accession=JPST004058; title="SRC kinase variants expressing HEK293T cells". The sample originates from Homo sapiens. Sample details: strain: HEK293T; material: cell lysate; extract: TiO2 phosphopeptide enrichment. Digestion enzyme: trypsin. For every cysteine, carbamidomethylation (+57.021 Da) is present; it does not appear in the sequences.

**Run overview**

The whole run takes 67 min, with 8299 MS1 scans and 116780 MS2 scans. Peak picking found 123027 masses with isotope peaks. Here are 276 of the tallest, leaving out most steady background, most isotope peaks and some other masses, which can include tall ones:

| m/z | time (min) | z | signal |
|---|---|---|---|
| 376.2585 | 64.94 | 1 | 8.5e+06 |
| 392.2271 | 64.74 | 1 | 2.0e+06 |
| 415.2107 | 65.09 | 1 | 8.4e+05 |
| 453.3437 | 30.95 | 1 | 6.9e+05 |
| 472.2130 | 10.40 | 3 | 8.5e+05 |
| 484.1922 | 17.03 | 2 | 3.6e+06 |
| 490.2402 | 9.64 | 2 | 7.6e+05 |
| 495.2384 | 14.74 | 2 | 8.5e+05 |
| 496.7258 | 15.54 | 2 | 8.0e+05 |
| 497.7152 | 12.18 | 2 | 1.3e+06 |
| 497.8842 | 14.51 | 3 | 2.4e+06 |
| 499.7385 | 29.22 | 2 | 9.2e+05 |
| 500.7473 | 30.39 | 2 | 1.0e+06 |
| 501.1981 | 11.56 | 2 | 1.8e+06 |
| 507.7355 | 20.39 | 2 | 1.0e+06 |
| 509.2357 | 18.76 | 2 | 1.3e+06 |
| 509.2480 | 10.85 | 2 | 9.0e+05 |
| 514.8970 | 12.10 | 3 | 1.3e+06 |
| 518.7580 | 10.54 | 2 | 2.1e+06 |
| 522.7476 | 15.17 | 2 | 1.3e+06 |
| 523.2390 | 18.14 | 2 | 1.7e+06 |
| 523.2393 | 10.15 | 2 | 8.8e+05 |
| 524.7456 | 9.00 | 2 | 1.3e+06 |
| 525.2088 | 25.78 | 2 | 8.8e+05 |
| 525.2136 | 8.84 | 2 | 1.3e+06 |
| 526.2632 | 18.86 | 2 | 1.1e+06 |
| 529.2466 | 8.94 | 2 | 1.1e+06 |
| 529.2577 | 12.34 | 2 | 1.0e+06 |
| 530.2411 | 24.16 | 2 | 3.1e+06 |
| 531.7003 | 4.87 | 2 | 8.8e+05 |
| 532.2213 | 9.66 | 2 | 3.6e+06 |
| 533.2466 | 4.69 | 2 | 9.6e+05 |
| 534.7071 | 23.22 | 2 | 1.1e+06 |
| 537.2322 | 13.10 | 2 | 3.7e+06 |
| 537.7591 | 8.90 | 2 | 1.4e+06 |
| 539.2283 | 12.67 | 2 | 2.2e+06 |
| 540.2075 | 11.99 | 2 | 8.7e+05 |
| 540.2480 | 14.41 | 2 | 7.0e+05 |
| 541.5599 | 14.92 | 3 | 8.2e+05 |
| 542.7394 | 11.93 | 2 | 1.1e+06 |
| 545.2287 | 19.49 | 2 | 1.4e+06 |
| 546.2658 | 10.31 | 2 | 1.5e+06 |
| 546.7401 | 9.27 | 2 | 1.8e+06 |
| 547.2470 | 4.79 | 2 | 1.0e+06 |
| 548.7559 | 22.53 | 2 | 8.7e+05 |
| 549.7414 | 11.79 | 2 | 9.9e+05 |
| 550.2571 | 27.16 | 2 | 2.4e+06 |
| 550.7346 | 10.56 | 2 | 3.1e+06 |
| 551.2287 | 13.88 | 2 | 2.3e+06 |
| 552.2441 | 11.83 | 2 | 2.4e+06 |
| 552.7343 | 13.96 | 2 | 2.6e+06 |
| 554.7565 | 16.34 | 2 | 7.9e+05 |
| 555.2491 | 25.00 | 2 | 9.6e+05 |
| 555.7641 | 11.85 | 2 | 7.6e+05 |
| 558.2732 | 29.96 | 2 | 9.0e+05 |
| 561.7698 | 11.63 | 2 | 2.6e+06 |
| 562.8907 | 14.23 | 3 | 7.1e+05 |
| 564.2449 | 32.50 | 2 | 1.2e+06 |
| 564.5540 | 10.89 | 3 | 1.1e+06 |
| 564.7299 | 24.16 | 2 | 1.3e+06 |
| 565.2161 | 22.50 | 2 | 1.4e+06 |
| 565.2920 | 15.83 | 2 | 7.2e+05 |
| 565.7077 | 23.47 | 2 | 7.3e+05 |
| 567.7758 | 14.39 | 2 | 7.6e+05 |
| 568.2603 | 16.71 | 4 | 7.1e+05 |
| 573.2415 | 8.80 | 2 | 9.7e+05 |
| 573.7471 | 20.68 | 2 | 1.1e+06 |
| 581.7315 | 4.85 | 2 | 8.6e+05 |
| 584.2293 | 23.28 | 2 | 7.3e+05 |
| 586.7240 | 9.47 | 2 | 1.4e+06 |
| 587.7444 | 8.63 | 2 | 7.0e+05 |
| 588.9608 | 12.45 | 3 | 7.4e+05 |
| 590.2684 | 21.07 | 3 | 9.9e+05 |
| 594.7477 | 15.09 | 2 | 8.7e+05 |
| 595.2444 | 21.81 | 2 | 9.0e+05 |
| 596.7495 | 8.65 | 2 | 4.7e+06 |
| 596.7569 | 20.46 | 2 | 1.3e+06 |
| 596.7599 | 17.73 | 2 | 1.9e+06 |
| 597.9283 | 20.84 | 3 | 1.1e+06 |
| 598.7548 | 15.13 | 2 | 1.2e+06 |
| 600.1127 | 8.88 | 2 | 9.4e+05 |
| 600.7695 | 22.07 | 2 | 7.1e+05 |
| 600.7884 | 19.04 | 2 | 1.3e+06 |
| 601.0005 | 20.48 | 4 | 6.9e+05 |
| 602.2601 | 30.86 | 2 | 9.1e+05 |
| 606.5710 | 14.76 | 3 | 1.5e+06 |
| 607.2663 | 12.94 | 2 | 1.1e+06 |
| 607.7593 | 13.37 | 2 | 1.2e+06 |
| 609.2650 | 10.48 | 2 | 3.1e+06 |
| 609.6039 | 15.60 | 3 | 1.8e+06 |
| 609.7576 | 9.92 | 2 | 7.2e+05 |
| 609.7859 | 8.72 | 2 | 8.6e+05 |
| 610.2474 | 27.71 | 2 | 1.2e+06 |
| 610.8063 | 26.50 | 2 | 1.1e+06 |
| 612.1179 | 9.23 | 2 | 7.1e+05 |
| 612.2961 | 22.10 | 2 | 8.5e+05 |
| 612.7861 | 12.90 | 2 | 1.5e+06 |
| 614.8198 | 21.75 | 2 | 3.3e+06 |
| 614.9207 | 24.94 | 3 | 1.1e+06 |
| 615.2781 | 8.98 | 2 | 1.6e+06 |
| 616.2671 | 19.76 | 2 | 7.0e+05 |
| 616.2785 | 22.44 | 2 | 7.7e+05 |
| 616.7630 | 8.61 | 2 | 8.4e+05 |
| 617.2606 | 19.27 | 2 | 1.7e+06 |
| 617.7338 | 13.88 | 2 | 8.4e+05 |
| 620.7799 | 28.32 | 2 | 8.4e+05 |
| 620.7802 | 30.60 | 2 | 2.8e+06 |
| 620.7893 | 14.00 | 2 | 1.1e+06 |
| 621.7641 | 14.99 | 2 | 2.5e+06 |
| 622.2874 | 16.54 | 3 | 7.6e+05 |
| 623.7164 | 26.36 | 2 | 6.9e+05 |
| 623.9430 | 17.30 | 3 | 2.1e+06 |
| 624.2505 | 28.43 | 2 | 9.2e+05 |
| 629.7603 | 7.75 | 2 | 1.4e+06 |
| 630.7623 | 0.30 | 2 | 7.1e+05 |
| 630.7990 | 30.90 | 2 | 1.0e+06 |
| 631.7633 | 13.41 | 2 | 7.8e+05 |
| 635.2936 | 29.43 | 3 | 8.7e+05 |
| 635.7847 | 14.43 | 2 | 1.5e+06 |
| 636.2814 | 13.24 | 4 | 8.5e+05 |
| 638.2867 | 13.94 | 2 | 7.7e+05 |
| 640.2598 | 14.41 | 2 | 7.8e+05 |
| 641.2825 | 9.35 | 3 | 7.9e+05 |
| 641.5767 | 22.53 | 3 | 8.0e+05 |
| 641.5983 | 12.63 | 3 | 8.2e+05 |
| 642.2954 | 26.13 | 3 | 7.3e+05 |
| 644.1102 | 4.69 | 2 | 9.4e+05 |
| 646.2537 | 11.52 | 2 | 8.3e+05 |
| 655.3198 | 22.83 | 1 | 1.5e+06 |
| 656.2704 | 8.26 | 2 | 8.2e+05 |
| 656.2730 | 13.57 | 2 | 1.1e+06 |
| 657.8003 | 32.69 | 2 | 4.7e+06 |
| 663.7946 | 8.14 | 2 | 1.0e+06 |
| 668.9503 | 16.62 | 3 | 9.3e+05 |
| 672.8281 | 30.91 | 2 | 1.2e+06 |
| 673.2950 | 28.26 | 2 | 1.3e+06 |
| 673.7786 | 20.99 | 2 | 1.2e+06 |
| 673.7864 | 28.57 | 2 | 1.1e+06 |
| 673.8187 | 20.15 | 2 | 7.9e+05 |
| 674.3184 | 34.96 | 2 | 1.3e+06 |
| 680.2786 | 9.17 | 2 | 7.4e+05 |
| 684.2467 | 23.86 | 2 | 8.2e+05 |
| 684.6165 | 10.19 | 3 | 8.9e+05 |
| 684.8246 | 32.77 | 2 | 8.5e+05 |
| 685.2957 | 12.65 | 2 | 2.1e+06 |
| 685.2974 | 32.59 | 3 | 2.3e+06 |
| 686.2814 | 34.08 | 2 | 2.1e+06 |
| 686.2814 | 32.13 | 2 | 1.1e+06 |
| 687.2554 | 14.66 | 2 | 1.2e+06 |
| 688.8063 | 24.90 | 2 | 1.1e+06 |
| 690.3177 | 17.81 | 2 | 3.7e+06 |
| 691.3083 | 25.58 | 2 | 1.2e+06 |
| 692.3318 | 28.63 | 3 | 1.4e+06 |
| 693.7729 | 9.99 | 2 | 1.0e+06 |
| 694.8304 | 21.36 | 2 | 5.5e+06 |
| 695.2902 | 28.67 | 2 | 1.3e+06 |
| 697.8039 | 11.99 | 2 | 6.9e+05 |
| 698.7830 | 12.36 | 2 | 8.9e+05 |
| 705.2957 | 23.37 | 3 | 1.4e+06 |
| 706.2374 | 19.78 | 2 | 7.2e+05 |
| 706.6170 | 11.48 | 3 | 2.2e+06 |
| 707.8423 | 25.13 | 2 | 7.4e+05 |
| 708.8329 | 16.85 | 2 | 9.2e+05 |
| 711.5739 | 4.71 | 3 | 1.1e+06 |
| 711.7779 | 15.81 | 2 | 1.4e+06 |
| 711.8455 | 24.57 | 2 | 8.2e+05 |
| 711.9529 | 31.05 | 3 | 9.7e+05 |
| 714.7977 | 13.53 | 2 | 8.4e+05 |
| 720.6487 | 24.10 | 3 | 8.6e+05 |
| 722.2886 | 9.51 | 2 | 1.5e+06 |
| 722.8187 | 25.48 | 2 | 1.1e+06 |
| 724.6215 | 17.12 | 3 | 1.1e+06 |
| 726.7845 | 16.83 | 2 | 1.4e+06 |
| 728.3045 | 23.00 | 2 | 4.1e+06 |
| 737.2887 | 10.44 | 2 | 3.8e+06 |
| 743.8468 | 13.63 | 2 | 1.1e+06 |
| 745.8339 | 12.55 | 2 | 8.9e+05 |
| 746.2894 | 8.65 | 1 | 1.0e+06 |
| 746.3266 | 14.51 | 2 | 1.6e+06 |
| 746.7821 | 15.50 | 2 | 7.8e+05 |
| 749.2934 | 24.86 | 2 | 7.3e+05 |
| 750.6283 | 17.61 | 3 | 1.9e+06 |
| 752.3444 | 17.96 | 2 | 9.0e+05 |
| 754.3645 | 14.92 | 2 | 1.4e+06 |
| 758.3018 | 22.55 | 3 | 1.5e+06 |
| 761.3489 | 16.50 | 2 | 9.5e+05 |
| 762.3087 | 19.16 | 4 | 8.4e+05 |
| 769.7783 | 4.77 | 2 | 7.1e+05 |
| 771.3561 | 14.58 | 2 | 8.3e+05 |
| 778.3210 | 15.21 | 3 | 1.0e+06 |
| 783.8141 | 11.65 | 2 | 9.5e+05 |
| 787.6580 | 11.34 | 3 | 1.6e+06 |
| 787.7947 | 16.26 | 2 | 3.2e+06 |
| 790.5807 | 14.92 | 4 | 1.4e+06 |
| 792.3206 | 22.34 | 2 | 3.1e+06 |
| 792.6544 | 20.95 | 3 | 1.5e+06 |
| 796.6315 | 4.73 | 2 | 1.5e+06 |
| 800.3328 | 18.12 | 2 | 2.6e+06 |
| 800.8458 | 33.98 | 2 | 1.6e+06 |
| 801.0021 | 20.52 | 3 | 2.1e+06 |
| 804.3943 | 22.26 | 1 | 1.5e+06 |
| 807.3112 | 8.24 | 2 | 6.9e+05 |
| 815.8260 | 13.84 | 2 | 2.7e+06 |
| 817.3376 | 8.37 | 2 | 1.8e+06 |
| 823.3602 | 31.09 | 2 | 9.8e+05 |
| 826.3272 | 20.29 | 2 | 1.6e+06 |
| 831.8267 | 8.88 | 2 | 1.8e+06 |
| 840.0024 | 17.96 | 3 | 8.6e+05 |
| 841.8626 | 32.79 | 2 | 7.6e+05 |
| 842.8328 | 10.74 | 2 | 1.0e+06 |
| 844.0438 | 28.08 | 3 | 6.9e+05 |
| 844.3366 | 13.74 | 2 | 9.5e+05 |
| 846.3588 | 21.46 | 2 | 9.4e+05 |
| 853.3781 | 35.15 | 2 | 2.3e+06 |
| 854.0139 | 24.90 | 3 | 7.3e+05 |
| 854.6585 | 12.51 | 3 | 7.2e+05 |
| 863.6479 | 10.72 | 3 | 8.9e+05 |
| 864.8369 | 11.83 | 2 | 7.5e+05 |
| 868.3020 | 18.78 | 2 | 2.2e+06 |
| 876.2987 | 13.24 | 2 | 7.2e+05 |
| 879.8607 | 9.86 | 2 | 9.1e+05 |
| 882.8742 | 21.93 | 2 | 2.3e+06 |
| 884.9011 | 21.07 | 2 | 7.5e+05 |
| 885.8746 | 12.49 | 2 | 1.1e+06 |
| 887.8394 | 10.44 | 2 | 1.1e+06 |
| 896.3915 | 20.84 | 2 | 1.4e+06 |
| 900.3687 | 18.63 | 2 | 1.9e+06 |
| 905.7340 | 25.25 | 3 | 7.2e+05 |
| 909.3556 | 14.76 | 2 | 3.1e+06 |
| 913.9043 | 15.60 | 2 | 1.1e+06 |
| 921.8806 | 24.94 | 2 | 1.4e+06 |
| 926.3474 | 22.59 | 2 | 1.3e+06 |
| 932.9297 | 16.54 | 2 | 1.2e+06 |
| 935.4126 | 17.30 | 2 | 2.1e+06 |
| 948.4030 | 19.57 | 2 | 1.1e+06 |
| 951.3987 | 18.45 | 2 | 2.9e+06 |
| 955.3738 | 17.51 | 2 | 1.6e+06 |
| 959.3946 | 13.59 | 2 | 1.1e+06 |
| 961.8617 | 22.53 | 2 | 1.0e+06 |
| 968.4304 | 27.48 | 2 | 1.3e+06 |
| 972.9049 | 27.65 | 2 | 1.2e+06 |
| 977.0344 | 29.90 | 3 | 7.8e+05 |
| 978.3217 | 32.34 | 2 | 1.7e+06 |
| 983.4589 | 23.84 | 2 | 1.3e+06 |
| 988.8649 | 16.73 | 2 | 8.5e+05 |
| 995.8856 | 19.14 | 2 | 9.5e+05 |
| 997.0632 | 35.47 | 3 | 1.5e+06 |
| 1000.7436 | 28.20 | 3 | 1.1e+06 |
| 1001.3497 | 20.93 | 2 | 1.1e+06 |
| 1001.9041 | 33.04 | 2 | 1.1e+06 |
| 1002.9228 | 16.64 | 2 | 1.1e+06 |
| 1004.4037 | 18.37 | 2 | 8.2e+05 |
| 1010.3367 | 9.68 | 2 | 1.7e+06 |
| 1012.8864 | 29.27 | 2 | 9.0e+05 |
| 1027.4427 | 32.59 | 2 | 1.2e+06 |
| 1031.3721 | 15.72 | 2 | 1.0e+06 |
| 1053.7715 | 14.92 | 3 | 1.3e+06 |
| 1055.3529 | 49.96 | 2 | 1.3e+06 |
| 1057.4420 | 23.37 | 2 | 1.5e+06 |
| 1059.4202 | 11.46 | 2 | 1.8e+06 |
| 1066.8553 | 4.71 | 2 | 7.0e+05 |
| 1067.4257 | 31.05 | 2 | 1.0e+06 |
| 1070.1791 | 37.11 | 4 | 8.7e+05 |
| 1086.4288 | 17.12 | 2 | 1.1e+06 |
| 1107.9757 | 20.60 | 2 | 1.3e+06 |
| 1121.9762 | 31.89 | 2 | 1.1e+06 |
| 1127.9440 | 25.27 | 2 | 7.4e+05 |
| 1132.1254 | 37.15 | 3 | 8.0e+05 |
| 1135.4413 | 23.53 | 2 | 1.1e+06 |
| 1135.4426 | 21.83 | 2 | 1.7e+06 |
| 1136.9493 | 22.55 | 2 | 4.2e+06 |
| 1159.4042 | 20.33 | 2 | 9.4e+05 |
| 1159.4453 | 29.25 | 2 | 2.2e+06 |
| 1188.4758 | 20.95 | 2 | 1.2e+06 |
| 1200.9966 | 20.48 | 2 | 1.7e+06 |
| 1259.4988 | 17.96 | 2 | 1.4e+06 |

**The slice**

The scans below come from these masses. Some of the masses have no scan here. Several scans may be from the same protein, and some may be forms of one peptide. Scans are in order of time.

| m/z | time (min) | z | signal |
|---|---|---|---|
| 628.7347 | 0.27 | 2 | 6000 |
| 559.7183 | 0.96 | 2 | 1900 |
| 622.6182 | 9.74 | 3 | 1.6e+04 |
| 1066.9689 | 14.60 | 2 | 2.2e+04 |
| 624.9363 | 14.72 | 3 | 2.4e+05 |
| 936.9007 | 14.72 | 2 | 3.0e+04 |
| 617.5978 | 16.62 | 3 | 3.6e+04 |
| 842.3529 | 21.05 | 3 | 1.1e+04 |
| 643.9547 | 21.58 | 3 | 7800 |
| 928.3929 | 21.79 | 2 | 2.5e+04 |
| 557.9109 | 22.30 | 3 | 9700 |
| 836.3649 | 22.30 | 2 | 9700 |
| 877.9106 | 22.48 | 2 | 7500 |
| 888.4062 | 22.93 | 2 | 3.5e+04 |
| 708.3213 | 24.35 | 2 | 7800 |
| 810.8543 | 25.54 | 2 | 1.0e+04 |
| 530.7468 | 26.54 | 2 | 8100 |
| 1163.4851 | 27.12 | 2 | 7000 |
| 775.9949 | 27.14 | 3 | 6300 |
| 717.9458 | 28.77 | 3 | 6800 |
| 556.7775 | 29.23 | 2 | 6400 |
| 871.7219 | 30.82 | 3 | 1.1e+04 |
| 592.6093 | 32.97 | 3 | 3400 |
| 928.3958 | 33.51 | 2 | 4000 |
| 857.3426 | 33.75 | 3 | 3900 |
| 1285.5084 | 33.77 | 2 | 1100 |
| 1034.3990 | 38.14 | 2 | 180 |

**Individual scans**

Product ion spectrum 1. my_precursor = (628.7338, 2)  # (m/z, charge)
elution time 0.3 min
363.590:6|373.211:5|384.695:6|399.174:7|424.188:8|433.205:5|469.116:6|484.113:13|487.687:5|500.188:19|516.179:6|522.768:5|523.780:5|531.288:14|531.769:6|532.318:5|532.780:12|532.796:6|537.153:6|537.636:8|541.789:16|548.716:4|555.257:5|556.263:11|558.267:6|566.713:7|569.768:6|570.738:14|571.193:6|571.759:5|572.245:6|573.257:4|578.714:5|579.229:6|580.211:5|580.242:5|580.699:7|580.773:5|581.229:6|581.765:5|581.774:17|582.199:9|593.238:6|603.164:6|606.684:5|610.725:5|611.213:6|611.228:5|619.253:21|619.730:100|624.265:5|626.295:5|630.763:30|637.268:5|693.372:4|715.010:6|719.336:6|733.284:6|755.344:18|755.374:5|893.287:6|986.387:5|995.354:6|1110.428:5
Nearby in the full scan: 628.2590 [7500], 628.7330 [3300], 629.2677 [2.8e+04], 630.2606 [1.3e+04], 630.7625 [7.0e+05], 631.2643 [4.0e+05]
Identified fragments: {"y(4)": 555.257, "y(5)": 626.295, "y(6)": 755.344, "b(3)-H2O": 484.113, "precursor-H2O(2+)": 619.730}
Suggested sequence: EEY(ph)EAHQDR - 0.90
Source protein: E3 ubiquitin-protein ligase RING1 (RING1, Q06587)

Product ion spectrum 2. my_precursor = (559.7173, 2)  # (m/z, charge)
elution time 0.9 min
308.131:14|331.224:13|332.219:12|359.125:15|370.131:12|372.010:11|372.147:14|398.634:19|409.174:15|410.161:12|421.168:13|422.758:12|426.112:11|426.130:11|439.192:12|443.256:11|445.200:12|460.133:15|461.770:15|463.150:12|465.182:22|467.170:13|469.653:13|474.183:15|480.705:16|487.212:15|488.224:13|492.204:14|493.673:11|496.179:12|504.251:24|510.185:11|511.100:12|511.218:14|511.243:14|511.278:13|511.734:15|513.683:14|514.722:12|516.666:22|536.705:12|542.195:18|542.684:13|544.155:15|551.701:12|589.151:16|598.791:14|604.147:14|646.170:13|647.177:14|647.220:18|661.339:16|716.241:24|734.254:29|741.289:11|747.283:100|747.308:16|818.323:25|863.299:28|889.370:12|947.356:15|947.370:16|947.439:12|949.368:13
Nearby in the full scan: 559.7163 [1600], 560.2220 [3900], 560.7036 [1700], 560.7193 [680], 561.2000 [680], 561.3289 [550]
Identified fragments: {"y(5)": 504.251, "y(6)": 747.283, "y(7)": 818.323, "y(8)": 947.356, "y(8)(2+)": 474.183, "b(4)": 372.147, "y(8)-H2O(2+)": 465.182}
Suggested sequence: GNEAY(ph)SGNAR - 0.90
Source protein: Rho GTPase-activating protein 21 (ARHGAP21, Q5T5U3)

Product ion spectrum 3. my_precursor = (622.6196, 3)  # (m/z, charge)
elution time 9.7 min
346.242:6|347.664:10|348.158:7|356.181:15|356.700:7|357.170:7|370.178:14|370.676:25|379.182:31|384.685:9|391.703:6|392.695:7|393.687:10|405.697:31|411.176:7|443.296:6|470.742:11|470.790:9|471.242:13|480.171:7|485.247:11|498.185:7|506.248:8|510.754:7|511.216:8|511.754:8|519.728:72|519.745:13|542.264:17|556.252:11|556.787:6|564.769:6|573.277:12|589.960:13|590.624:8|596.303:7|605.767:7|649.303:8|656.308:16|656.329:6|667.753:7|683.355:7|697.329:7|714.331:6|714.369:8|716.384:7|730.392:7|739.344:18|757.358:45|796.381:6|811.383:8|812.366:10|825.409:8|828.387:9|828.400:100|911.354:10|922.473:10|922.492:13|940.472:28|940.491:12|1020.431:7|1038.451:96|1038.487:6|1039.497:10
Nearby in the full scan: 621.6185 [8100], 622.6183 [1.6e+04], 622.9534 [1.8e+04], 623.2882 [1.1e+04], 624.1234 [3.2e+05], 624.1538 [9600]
Identified fragments: {"y(3)": 346.242, "y(4)": 443.296, "y(6)": 697.329, "y(7)": 812.366, "y(9)": 1038.451, "y(9)(2+)": 519.728, "y(11)(2+)": 605.767, "b(4)": 485.247, "b(5)": 542.264, "b(6)": 656.308, "b(7)": 757.358, "b(7)(2+)": 379.182, "b(8)": 828.400, "y(7)-H3PO4": 714.369, "y(9)-H3PO4": 940.472, "y(9)-H2O": 1020.431, "y(9)-H3PO4(2+)": 470.742, "y(9)-NH3(2+)": 511.216, "y(11)-H3PO4(2+)": 556.787, "b(7)-H2O": 739.344, "b(7)-H2O(2+)": 370.178, "b(7)-NH3(2+)": 370.676, "b(8)-NH3": 811.383, "b(8)-H2O(2+)": 405.697, "precursor-H3PO4(3+)": 589.960, "y(9)-H3PO4(2+) isotope": 471.242}
Suggested sequence: RVNN(deam)GNTAPEDS(ph)SPAKK - 0.55; alternatively RVN(deam)NGNTAPEDS(ph)SPAKK - 0.10
Source protein: Poly [ADP-ribose] polymerase 2 (PARP2, Q9UGN5), if the peptide is right

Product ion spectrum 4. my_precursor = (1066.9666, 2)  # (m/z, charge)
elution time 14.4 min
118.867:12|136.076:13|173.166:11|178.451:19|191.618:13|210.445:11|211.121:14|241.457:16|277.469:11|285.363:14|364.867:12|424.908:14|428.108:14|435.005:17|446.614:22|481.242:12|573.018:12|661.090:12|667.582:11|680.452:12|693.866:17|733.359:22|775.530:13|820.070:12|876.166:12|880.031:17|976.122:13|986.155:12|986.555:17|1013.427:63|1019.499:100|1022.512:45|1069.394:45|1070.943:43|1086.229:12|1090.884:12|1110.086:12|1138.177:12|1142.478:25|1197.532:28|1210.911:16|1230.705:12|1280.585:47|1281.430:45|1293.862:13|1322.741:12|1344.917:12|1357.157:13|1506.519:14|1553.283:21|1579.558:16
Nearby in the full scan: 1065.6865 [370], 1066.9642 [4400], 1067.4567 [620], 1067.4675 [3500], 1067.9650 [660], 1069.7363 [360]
Identified fragments: -
Suggested sequence: no reliable match

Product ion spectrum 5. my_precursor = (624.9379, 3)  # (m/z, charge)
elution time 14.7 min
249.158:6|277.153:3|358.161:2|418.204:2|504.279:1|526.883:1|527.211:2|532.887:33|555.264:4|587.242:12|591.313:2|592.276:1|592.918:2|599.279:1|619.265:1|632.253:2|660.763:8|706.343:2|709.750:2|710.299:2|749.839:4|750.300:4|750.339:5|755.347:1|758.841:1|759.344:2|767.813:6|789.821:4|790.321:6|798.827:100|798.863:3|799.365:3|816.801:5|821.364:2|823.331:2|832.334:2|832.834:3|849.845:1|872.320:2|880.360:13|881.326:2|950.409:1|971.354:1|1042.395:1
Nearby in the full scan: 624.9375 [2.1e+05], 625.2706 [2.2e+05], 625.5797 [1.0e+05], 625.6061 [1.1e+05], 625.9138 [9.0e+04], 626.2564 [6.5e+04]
Identified fragments: {"y(3)": 418.204, "y(4)": 555.264, "y(6)": 755.347, "y(11)(2+)": 750.300, "y(12)(2+)": 798.827, "y(12)(3+)": 532.887, "y(13)(2+)": 880.360, "y(13)(3+)": 587.242, "b(2)": 277.153, "b(13)(2+)": 849.845, "y(12)-H2O(2+)": 789.821, "y(12)-NH3(2+)": 790.321, "a(2)": 249.158, "precursor-H3PO4(3+)": 592.276, "precursor-NH3(3+)": 619.265, "internal-PSREE": 599.279}
Suggested sequence: IYPSREEY(ph)EAHQDR - 0.90; alternatively IYPS(ph)REEYEAHQDR - 0.05
Source protein: E3 ubiquitin-protein ligase RING1 (RING1, Q06587)

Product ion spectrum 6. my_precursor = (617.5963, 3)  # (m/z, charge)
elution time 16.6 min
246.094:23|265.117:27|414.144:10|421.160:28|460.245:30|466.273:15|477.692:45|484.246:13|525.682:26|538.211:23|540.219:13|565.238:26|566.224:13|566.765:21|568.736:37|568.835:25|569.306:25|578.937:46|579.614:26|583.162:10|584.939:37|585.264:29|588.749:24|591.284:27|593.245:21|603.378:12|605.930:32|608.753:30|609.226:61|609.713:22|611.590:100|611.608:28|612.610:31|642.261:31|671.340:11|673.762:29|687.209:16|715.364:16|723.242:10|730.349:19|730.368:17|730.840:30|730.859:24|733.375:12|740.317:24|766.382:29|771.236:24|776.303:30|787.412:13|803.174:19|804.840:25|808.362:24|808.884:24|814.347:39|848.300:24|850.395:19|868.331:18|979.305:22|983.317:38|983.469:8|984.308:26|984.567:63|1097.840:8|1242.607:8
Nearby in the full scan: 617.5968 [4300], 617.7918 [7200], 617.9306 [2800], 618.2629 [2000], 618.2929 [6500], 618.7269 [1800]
Identified fragments: -
Suggested sequence: no peptide assigned

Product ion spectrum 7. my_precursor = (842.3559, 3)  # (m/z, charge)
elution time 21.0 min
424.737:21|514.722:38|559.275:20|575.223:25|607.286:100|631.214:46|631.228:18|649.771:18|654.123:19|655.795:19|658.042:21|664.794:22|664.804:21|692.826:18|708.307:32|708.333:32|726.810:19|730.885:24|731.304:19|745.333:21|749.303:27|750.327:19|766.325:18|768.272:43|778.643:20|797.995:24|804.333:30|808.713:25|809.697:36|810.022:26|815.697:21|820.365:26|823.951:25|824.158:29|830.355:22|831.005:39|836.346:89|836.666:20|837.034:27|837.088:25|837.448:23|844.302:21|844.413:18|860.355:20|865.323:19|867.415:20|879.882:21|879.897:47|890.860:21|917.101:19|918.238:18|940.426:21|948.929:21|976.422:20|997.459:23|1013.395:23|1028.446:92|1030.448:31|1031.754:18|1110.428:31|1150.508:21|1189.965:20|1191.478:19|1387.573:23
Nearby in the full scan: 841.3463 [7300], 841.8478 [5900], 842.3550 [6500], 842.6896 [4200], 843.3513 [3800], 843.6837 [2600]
Identified fragments: {"y(4)": 575.223, "y(6)": 745.333, "y(7)": 860.355, "y(9)": 1028.446, "y(9)(2+)": 514.722, "y(11)(2+)": 607.286, "y(12)(2+)": 664.794, "y(13)(2+)": 708.307, "y(19)(2+)": 997.459, "y(22)(3+)": 804.333, "b(5)": 631.214, "b(6)": 768.272, "b(10)": 1110.428, "b(14)(2+)": 749.303, "b(17)(2+)": 890.860, "b(22)(2+)": 1189.965, "y(12)-H2O(2+)": 655.795, "precursor-H3PO4(3+)": 809.697, "precursor-H2O(3+)": 836.346, "precursor-NH3(3+)": 836.666}
Suggested sequence: NSS(ph)YVHGGLDSN(deam)GKPADAVY(ph)GQK - 0.75
Source protein: Ras GTPase-activating protein-binding protein 1 (G3BP1, Q13283), if the peptide is right

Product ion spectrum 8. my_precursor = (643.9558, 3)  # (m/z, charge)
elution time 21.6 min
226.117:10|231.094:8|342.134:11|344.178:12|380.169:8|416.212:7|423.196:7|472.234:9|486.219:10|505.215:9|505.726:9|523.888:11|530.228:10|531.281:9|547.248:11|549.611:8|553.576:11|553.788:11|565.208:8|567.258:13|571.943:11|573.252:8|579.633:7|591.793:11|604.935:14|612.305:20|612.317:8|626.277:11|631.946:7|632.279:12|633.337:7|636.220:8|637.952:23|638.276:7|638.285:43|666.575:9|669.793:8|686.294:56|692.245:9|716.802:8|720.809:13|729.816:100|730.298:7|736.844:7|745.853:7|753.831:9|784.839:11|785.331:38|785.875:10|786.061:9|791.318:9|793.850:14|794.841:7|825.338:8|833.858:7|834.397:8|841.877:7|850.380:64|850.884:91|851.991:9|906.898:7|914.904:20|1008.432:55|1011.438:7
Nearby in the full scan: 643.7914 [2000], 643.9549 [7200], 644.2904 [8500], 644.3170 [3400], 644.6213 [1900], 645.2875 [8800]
Identified fragments: {"y(4)(2+)": 342.134, "y(7)": 1008.432, "y(8)(2+)": 573.252, "y(10)(2+)": 686.294, "y(11)(2+)": 729.816, "y(12)(2+)": 793.850, "y(13)(2+)": 850.380, "y(13)(3+)": 567.258, "y(14)(2+)": 914.904, "b(2)": 231.094, "b(3)": 344.178, "b(4)": 472.234, "y(11)-H2O(2+)": 720.809, "y(12)-H2O(2+)": 784.839, "y(12)-NH3(2+)": 785.331, "y(13)-NH3(2+)": 841.877, "precursor-H2O(3+)": 637.952, "precursor-NH3(3+)": 638.276, "precursor-H2O(3+) isotope": 638.285, "y(13)(2+) isotope": 850.884}
Suggested sequence: TELQSPEHPLDQHY(ph)R - 0.99
Source protein: Poly [ADP-ribose] polymerase 2 (PARP2, Q9UGN5)

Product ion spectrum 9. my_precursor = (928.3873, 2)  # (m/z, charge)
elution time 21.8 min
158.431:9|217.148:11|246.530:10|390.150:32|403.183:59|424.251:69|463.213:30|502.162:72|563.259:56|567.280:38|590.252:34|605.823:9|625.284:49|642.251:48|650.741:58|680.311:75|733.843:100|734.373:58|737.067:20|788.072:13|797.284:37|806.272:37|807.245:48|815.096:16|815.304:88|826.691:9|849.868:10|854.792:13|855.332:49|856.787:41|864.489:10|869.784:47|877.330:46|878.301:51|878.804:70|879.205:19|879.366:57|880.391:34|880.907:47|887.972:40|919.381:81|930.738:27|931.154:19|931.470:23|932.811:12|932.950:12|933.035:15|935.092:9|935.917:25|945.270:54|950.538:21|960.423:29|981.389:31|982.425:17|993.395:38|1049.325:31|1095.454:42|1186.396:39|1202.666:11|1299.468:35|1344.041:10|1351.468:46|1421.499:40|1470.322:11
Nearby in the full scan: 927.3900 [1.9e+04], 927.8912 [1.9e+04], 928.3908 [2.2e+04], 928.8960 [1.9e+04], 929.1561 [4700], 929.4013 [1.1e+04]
Identified fragments: {"y(2)": 390.150, "y(7)": 1049.325, "y(8)": 1186.396, "y(9)": 1299.468, "y(12)(2+)": 815.304, "b(13)(2+)": 855.332, "y(6)-NH3": 945.270, "b(4)-H2O": 424.251, "precursor-H2O(2+)": 919.381}
Suggested sequence: LISQDIHSNTY(ph)NY(ph)K - 0.90
Source protein: 60S ribosomal export protein NMD3 (NMD3, Q96D46)

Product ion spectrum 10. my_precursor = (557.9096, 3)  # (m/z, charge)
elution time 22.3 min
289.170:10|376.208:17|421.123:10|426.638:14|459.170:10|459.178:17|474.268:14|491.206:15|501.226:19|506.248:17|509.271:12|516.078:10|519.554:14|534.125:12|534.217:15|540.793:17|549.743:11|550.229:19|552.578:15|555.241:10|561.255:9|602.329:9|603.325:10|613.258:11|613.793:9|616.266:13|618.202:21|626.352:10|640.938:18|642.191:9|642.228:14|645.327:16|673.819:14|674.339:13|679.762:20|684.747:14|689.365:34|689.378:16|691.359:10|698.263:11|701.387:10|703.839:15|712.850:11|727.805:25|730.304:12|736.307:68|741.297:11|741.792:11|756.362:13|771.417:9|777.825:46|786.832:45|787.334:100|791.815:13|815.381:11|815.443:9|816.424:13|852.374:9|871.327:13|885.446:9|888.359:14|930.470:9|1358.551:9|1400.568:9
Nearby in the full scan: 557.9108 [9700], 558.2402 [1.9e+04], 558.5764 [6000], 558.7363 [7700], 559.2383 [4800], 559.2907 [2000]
Identified fragments: {"y(4)": 474.268, "y(5)": 602.329, "y(6)": 689.365, "y(10)(2+)": 679.762, "y(11)(2+)": 736.307, "y(11)(3+)": 491.206, "y(12)(2+)": 786.832, "y(9)-NH3(2+)": 549.743, "y(12)-H2O(2+)": 777.825}
Suggested sequence: VTLY(ph)ECHSQGEIR - 0.99
Source protein: Polycomb protein EED (EED, O75530)

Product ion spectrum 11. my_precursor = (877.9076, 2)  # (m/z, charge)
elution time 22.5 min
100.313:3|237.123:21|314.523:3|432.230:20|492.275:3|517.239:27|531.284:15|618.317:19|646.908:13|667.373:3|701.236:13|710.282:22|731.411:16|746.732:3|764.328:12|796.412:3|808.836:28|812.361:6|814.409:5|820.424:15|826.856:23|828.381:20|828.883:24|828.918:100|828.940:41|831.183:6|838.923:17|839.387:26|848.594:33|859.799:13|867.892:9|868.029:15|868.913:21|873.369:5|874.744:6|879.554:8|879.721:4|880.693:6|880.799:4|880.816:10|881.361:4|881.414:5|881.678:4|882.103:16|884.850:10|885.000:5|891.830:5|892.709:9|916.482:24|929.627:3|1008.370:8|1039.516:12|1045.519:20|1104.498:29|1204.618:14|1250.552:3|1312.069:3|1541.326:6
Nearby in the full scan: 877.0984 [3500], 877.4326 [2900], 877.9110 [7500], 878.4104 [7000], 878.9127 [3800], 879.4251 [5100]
Identified fragments: {"y(4)": 531.284, "y(5)": 618.317, "y(8)": 916.482, "y(9)": 1045.519, "b(6)": 710.282, "y(14)-H2O(2+)": 812.361, "b(10)-H3PO4": 1039.516, "precursor-H3PO4(2+)": 828.918}
Suggested sequence: LRSADS(ph)ENALSVQER - 0.60; alternatively LRS(ph)ADSENALSVQER - 0.30
Source protein: Mitogen-activated protein kinase kinase kinase 3 (MAP3K3, Q99759)

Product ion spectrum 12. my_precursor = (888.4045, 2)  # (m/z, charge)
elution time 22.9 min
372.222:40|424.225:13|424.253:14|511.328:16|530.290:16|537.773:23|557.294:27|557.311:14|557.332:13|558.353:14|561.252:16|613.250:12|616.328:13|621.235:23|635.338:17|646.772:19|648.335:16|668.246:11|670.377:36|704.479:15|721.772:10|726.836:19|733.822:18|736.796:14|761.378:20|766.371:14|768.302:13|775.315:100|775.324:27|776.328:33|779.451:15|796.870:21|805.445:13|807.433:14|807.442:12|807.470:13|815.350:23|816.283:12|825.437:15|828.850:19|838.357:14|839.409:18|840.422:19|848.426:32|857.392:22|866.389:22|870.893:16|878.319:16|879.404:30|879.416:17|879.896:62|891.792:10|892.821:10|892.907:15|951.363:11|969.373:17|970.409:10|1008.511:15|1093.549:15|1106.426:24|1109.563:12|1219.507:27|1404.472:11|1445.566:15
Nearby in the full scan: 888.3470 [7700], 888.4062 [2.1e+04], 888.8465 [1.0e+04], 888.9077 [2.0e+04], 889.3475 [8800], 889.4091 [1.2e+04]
Relative to scan 9, this peptide measures about 79.97 Da lighter. Moved by the same mass, divided by the ion's charge: scan 9's b(13)(2+) to 815.350, y(7) to 969.373, y(8) to 1106.426, y(9) to 1219.507, y(12)(2+) to 775.324.
Identified fragments: {"y(3)": 424.225, "y(5)": 768.302, "y(7)": 969.373, "y(8)": 1106.426, "y(9)": 1219.507, "y(12)(2+)": 775.324, "b(5)": 557.294, "b(6)": 670.377, "b(7)": 807.433, "b(9)": 1008.511, "b(10)": 1109.563, "b(12)(2+)": 733.822, "b(13)(2+)": 815.350, "y(7)-H2O": 951.363, "y(11)-NH3": 1445.566, "b(4)-H2O": 424.253, "precursor-H3PO4(2+)": 839.409, "precursor-H2O(2+)": 879.404, "precursor-NH3(2+)": 879.896}
Suggested sequence: LISQDIHSNTY(ph)NYK - 0.80; alternatively LISQDIHSNTYNY(ph)K - 0.15
Source protein: 60S ribosomal export protein NMD3 (NMD3, Q96D46)

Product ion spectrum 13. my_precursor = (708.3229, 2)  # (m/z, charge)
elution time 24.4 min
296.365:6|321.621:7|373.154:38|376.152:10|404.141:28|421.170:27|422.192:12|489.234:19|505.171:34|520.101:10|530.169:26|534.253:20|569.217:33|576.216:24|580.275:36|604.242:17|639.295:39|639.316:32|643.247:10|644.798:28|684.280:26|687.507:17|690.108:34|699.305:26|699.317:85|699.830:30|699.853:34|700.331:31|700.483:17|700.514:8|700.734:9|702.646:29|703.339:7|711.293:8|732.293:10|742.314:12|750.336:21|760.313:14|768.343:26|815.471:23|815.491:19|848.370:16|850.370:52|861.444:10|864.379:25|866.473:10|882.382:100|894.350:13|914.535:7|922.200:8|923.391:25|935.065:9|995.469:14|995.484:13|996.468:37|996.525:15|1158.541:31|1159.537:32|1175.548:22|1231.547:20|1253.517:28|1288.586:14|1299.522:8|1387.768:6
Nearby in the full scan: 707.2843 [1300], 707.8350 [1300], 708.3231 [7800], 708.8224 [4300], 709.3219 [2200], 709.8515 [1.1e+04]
Identified fragments: {"y(5)": 639.295, "y(6)": 768.343, "y(7)": 882.382, "y(8)": 995.469, "y(9)": 1158.541, "b(3)": 421.170, "b(4)": 534.253, "y(6)-H2O": 750.336, "y(7)-H2O": 864.379, "y(8)-H2O(2+)": 489.234, "b(3)-NH3": 404.141, "b(6)-NH3": 760.313, "b(7)-NH3": 923.391, "precursor-H2O(2+)": 699.317, "y(9) isotope": 1159.537}
Suggested sequence: QEYLNEYEAEK - 0.99
Source protein: SWI/SNF-related matrix-associated actin-dependent regulator of chromatin subfamily E member 1 (SMARCE1, Q969G3)

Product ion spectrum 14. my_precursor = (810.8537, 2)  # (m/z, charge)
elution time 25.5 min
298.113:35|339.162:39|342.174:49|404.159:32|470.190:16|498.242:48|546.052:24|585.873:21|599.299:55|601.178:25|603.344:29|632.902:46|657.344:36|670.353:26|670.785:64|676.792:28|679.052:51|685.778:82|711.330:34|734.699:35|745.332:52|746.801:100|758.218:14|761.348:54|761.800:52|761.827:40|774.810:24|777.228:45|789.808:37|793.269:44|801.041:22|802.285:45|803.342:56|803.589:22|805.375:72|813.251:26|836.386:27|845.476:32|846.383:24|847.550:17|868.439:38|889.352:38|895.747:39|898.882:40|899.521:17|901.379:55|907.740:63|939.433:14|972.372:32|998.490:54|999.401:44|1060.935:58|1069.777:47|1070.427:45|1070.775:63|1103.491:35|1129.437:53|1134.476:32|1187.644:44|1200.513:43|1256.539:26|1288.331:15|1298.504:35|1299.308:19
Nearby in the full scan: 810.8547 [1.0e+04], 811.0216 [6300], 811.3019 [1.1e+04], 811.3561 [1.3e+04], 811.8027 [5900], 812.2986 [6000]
Identified fragments: {"y(6)": 603.344, "y(8)": 845.476, "y(12)(2+)": 746.801, "b(3)": 404.159, "y(10)-NH3": 1200.513, "b(5)-H2O": 758.218, "b(10)-H2O": 1298.504}
Suggested sequence: KCDEY(ph)IEALNTGK - 0.90
Source protein: DNA-directed RNA polymerase III subunit RPC1 (POLR3A, O14802)

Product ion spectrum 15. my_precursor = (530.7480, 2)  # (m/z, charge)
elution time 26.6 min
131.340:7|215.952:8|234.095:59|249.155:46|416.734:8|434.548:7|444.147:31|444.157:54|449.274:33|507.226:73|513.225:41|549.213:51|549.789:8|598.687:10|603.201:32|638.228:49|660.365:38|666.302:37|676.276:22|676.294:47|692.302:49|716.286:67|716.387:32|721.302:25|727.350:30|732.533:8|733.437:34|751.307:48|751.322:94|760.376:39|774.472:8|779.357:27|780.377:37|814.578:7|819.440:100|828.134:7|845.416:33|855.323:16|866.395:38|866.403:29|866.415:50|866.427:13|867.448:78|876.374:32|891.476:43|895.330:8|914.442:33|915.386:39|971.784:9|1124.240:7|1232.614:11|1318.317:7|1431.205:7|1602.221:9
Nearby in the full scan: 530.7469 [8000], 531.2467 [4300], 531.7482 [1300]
Identified fragments: {"y(4)": 666.302, "y(6)": 866.403, "b(5)": 638.228, "b(6)": 751.322}
Suggested sequence: GHSLY(ph)LYK - 0.90
Source protein: Rho GTPase-activating protein 21 (ARHGAP21, Q5T5U3)

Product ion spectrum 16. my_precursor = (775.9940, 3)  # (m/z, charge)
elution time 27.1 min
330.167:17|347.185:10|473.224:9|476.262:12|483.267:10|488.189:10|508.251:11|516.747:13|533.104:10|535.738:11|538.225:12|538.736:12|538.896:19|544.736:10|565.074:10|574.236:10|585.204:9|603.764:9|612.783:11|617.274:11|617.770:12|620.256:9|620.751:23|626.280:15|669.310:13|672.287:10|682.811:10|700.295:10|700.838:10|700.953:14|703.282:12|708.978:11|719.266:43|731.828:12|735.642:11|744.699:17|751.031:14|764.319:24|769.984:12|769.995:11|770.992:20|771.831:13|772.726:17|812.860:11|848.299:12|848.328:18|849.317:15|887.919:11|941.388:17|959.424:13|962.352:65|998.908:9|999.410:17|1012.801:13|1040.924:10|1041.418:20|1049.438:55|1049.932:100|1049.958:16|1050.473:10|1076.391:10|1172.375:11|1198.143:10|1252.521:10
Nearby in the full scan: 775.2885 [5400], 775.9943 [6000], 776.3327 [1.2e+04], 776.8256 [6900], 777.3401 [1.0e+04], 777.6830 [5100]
Identified fragments: {"y(5)": 719.266, "y(6)": 848.299, "y(7)": 962.352, "y(8)(2+)": 538.225, "y(14)(2+)": 941.388, "y(15)(2+)": 998.908, "y(16)(2+)": 1049.438, "b(3)": 330.167, "b(5)": 574.236, "b(6)": 703.282, "b(8)": 959.424, "b(9)(2+)": 544.736, "b(10)(2+)": 626.280, "b(11)(2+)": 682.811, "y(16)-NH3(2+)": 1040.924, "b(9)-H2O(2+)": 535.738, "b(10)-H2O(2+)": 617.274, "b(10)-NH3(2+)": 617.770, "precursor-H2O(3+)": 769.995, "y(15)(2+) isotope": 999.410, "y(16)-NH3(2+) isotope": 1041.418, "y(16)(2+) isotope": 1049.932}
Suggested sequence: DLTDEEKQEYLNEY(ph)EAEK - 0.99
Source protein: SWI/SNF-related matrix-associated actin-dependent regulator of chromatin subfamily E member 1 (SMARCE1, Q969G3)

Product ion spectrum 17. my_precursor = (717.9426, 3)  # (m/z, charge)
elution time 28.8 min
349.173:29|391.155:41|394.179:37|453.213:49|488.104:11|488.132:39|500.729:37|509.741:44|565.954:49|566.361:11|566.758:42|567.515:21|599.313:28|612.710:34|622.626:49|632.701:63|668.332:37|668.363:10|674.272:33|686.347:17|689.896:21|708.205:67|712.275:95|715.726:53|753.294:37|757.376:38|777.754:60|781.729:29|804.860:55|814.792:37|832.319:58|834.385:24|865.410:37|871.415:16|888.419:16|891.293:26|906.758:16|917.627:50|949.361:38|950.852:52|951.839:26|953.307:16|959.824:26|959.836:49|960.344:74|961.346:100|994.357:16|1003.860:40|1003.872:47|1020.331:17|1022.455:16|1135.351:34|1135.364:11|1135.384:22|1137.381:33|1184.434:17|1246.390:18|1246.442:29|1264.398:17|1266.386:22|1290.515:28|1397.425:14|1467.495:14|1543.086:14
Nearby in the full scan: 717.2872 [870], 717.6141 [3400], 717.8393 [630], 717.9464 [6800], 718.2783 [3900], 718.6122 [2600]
Identified fragments: {"y(3)": 349.173, "y(5)": 599.313, "y(6)": 686.347, "y(7)": 757.376, "y(8)": 888.419, "y(10)(2+)": 566.758, "b(5)": 891.293, "b(6)": 1020.331, "b(7)": 1135.351, "b(8)": 1264.398, "b(8)(2+)": 632.701, "b(14)(2+)": 959.836, "y(6)-H2O": 668.332, "y(8)-NH3": 871.415, "y(9)-NH3(2+)": 500.729, "b(8)-H2O": 1246.390, "b(14)-H2O(2+)": 950.852, "b(15)-H2O(2+)": 994.357, "precursor-NH3(3+)": 712.275, "internal-SHLD": 453.213, "internal-Y(ph)ED": 488.104, "b(14)(2+) isotope": 960.344}
Suggested sequence: Y(ph)RTFY(ph)EDEMASHLDSK - 0.98
Source protein: A-kinase anchor protein 8-like (AKAP8L, Q9ULX6)

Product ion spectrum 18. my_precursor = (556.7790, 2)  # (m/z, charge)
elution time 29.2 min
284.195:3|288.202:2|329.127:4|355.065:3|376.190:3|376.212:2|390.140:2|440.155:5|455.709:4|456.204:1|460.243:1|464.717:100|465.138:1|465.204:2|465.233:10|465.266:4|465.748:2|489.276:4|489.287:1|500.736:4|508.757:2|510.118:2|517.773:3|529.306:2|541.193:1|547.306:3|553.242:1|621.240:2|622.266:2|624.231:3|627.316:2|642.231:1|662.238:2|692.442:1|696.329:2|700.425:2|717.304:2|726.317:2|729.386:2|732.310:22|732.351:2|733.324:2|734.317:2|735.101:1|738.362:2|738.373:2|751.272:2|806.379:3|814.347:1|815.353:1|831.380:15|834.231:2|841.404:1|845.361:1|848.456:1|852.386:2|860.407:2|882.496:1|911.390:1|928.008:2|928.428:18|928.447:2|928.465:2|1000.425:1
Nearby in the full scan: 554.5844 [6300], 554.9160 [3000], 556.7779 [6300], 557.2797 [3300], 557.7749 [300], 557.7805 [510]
Identified fragments: {"y(3)": 376.190, "y(4)": 489.276, "y(5)": 732.310, "y(6)": 831.380, "y(7)": 928.428, "y(7)(2+)": 464.717, "y(6)-NH3": 814.347, "y(7)-NH3": 911.390, "y(7)-H2O(2+)": 455.709, "y(7)-NH3(2+)": 456.204, "b(7)-H2O": 806.379, "internal-PVY(ph)": 440.155, "internal-PVY(ph)L": 553.242, "y(6)-NH3 isotope": 815.353}
Suggested sequence: LAPVY(ph)LSNR - 0.99
Source protein: DNA-directed RNA polymerase III subunit RPC1 (POLR3A, O14802)

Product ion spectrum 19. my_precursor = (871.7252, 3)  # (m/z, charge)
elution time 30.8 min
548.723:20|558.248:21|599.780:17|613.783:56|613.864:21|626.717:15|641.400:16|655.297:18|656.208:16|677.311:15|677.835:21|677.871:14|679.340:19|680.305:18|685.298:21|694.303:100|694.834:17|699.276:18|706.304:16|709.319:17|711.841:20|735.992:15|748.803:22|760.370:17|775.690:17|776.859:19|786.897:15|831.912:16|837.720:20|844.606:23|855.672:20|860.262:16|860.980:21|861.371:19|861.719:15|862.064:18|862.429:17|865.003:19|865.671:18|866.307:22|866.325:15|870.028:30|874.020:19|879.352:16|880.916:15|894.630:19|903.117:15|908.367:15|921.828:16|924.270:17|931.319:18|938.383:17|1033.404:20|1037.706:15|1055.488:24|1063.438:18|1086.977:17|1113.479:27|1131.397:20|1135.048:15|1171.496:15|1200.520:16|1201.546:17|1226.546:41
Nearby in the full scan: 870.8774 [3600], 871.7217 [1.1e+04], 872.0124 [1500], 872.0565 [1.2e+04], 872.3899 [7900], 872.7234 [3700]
Identified fragments: {"y(13)(2+)": 694.303, "y(19)(2+)": 1086.977, "y(21)(2+)": 1200.520, "b(9)": 1113.479, "b(10)": 1226.546, "b(10)(2+)": 613.783, "b(12)(2+)": 711.841, "b(21)(2+)": 1171.496, "y(13)-H2O(2+)": 685.298, "b(7)-NH3": 938.383, "b(9)-NH3(2+)": 548.723}
Suggested sequence: NVNIY(ph)RDSAIPVESDTDDEGAPR - 0.90
Source protein: 60S ribosomal export protein NMD3 (NMD3, Q96D46)

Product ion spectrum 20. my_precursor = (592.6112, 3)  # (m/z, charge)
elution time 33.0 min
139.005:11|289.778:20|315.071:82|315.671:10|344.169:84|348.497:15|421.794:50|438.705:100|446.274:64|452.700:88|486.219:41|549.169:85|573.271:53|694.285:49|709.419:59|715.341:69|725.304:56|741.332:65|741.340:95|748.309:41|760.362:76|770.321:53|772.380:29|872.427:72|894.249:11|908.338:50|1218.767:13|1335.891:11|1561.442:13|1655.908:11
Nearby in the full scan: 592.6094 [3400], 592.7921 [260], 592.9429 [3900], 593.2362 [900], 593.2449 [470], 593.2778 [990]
Identified fragments: {"y(7)": 872.427, "b(4)": 486.219, "b(7)": 741.332, "b(8)(2+)": 452.700, "a(3)": 344.169}
Suggested sequence: AYHNSPAYLAY(ph)INAK - 0.60
Source protein: SWI/SNF-related matrix-associated actin-dependent regulator of chromatin subfamily E member 1 (SMARCE1, Q969G3), if the peptide is right

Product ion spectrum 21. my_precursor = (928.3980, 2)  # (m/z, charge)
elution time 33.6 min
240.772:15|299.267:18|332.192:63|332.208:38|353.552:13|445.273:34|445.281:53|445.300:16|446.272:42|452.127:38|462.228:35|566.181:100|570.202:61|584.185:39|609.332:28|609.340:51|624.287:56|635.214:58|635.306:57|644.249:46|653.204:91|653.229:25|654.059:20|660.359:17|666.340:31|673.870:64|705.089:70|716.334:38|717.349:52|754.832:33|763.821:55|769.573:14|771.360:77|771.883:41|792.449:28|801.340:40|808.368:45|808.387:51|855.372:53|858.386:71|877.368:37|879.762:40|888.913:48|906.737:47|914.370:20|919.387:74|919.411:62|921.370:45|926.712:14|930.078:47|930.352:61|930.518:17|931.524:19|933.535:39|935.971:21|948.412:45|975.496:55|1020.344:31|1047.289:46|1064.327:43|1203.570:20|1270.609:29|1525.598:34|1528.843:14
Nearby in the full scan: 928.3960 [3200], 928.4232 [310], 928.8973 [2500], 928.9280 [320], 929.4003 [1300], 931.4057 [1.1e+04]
Identified fragments: {"y(3)": 332.192, "y(4)": 445.273, "y(7)": 792.449, "y(10)": 1203.570, "y(13)(2+)": 771.360, "b(3)": 452.127, "b(4)": 566.181, "b(5)": 653.204, "b(8)": 1064.327, "b(8)-NH3": 1047.289, "precursor-H2O(2+)": 919.387}
Suggested sequence: AY(ph)HNSPAY(ph)LAYINAK - 0.99
Source protein: SWI/SNF-related matrix-associated actin-dependent regulator of chromatin subfamily E member 1 (SMARCE1, Q969G3)

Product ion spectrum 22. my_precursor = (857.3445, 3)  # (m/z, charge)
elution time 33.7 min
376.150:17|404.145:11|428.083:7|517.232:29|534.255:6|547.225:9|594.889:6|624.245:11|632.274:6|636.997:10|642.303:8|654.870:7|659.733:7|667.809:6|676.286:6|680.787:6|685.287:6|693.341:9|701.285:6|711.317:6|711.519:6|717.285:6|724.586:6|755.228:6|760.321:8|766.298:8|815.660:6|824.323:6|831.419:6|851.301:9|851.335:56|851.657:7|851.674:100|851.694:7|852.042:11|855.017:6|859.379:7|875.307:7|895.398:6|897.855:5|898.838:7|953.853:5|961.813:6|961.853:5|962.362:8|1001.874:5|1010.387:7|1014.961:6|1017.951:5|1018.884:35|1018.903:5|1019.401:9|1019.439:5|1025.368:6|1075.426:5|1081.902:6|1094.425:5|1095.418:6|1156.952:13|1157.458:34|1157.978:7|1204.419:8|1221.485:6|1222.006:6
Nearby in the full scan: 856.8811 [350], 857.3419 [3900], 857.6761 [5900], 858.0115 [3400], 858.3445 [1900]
Identified fragments: {"y(6)": 851.301, "y(8)(2+)": 547.225, "y(11)(2+)": 711.317, "y(14)(2+)": 961.853, "y(15)(2+)": 1018.884, "y(16)(2+)": 1075.426, "y(16)(3+)": 717.285, "y(17)(2+)": 1156.952, "y(18)(2+)": 1221.485, "b(4)": 534.255, "y(15)-NH3(2+)": 1010.387, "b(3)-NH3": 404.145, "b(4)-NH3": 517.232, "b(6)-NH3": 760.321, "b(16)-H2O(2+)": 1094.425, "precursor-H2O(3+)": 851.335, "precursor-NH3(3+)": 851.657, "precursor-H2O(3+) isotope": 851.674, "y(14)(2+) isotope": 962.362, "y(17)(2+) isotope": 1157.458}
Suggested sequence: QEYLNEY(ph)EAEKIEY(ph)NESMK - 0.90
Source protein: SWI/SNF-related matrix-associated actin-dependent regulator of chromatin subfamily E member 1 (SMARCE1, Q969G3)

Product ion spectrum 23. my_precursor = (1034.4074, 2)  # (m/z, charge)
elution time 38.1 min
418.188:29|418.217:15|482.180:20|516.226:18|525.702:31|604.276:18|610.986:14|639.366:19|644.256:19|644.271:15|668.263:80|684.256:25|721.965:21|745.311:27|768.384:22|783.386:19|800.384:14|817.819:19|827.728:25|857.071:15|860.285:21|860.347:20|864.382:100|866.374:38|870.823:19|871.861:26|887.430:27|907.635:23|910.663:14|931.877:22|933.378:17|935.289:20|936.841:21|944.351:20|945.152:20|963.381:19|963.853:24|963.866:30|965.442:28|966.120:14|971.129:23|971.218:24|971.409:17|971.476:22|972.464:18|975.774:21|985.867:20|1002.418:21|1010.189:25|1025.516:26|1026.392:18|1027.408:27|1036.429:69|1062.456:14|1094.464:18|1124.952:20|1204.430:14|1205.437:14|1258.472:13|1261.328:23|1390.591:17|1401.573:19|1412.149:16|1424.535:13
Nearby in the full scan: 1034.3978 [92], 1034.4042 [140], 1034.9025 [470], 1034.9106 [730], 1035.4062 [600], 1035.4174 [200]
Identified fragments: {"y(3)": 482.180, "y(4)": 668.263, "y(6)": 864.382, "y(7)": 965.442, "y(10)": 1424.535, "y(14)(2+)": 963.381, "b(6)": 644.271, "b(7)": 745.311, "b(8)": 860.347, "b(10)": 1204.430, "y(3)-CH4SO": 418.188, "y(6)-CH4SO": 800.384, "b(10) isotope": 1205.437}
Suggested sequence: AAWGEETDY(ph)TPVWCM(ox)R - 0.90
Source protein: Uroporphyrinogen decarboxylase (UROD, P06132)

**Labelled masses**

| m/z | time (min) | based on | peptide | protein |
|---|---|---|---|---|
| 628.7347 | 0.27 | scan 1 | EEY(ph)EAHQDR | RING1 |
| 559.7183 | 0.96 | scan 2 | GNEAY(ph)SGNAR | ARHGAP21 |
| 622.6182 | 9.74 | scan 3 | RVNN(deam)GNTAPEDS(ph)SPAKK (uncertain) | PARP2, if the peptide is right |
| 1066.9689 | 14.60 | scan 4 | unassigned | - |
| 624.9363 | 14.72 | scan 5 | IYPSREEY(ph)EAHQDR (site uncertain) | RING1 |
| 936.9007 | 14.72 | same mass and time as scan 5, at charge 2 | IYPSREEY(ph)EAHQDR (site uncertain) | RING1 |
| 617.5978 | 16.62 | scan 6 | unassigned | - |
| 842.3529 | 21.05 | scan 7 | NSS(ph)YVHGGLDSN(deam)GKPADAVY(ph)GQK (uncertain) | G3BP1, if the peptide is right |
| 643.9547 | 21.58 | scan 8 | TELQSPEHPLDQHY(ph)R | PARP2 |
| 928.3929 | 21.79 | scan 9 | LISQDIHSNTY(ph)NY(ph)K | NMD3 |
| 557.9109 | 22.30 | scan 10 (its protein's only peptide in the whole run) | VTLY(ph)ECHSQGEIR | EED (rests on one peptide) |
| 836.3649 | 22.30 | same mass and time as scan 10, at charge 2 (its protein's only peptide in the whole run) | VTLY(ph)ECHSQGEIR | EED (rests on one peptide) |
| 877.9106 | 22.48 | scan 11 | LRSADS(ph)ENALSVQER (site uncertain) | MAP3K3 |
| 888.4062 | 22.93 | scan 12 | LISQDIHSNTY(ph)NYK (site uncertain) | NMD3 |
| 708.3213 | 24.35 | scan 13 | QEYLNEYEAEK | SMARCE1 |
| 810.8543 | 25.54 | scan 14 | KCDEY(ph)IEALNTGK | POLR3A |
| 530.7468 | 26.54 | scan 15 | GHSLY(ph)LYK | ARHGAP21 |
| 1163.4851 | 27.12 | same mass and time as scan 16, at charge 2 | DLTDEEKQEYLNEY(ph)EAEK | SMARCE1 |
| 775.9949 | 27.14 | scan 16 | DLTDEEKQEYLNEY(ph)EAEK | SMARCE1 |
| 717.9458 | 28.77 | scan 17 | Y(ph)RTFY(ph)EDEMASHLDSK | AKAP8L |
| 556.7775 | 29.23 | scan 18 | LAPVY(ph)LSNR | POLR3A |
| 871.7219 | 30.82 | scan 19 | NVNIY(ph)RDSAIPVESDTDDEGAPR | NMD3 |
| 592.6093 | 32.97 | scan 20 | AYHNSPAYLAY(ph)INAK (uncertain) | SMARCE1, if the peptide is right |
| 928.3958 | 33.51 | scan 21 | AY(ph)HNSPAY(ph)LAYINAK | SMARCE1 |
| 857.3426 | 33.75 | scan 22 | QEYLNEY(ph)EAEKIEY(ph)NESMK | SMARCE1 |
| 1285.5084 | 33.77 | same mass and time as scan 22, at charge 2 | QEYLNEY(ph)EAEKIEY(ph)NESMK | SMARCE1 |
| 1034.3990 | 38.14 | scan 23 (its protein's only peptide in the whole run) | AAWGEETDY(ph)TPVWCM(ox)R | UROD (rests on one peptide) |

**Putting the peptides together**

- Scans 1 and 5: 2 peptides of E3 ubiquitin-protein ligase RING1 (RING1, Q06587). These scans cover residues 110-123 of its 406 residues.
- Scans 2 and 15: 2 peptides of Rho GTPase-activating protein 21 (ARHGAP21, Q5T5U3). These scans cover residues 185-194 and 967-974 of its 1958 residues.
- Scans 9, 12 and 19: 2 peptides of 60S ribosomal export protein NMD3 (NMD3, Q96D46). These scans cover residues 226-239 and 455-477 of its 503 residues.
- Scans 13, 16, 21 and 22: 4 peptides of SWI/SNF-related matrix-associated actin-dependent regulator of chromatin subfamily E member 1 (SMARCE1, Q969G3). These scans cover residues 106-146 of its 411 residues. Scan 20 may belong here too.
- Scans 14 and 18: 2 peptides of DNA-directed RNA polymerase III subunit RPC1 (POLR3A, O14802). These scans cover residues 686-694 and 723-735 of its 1390 residues.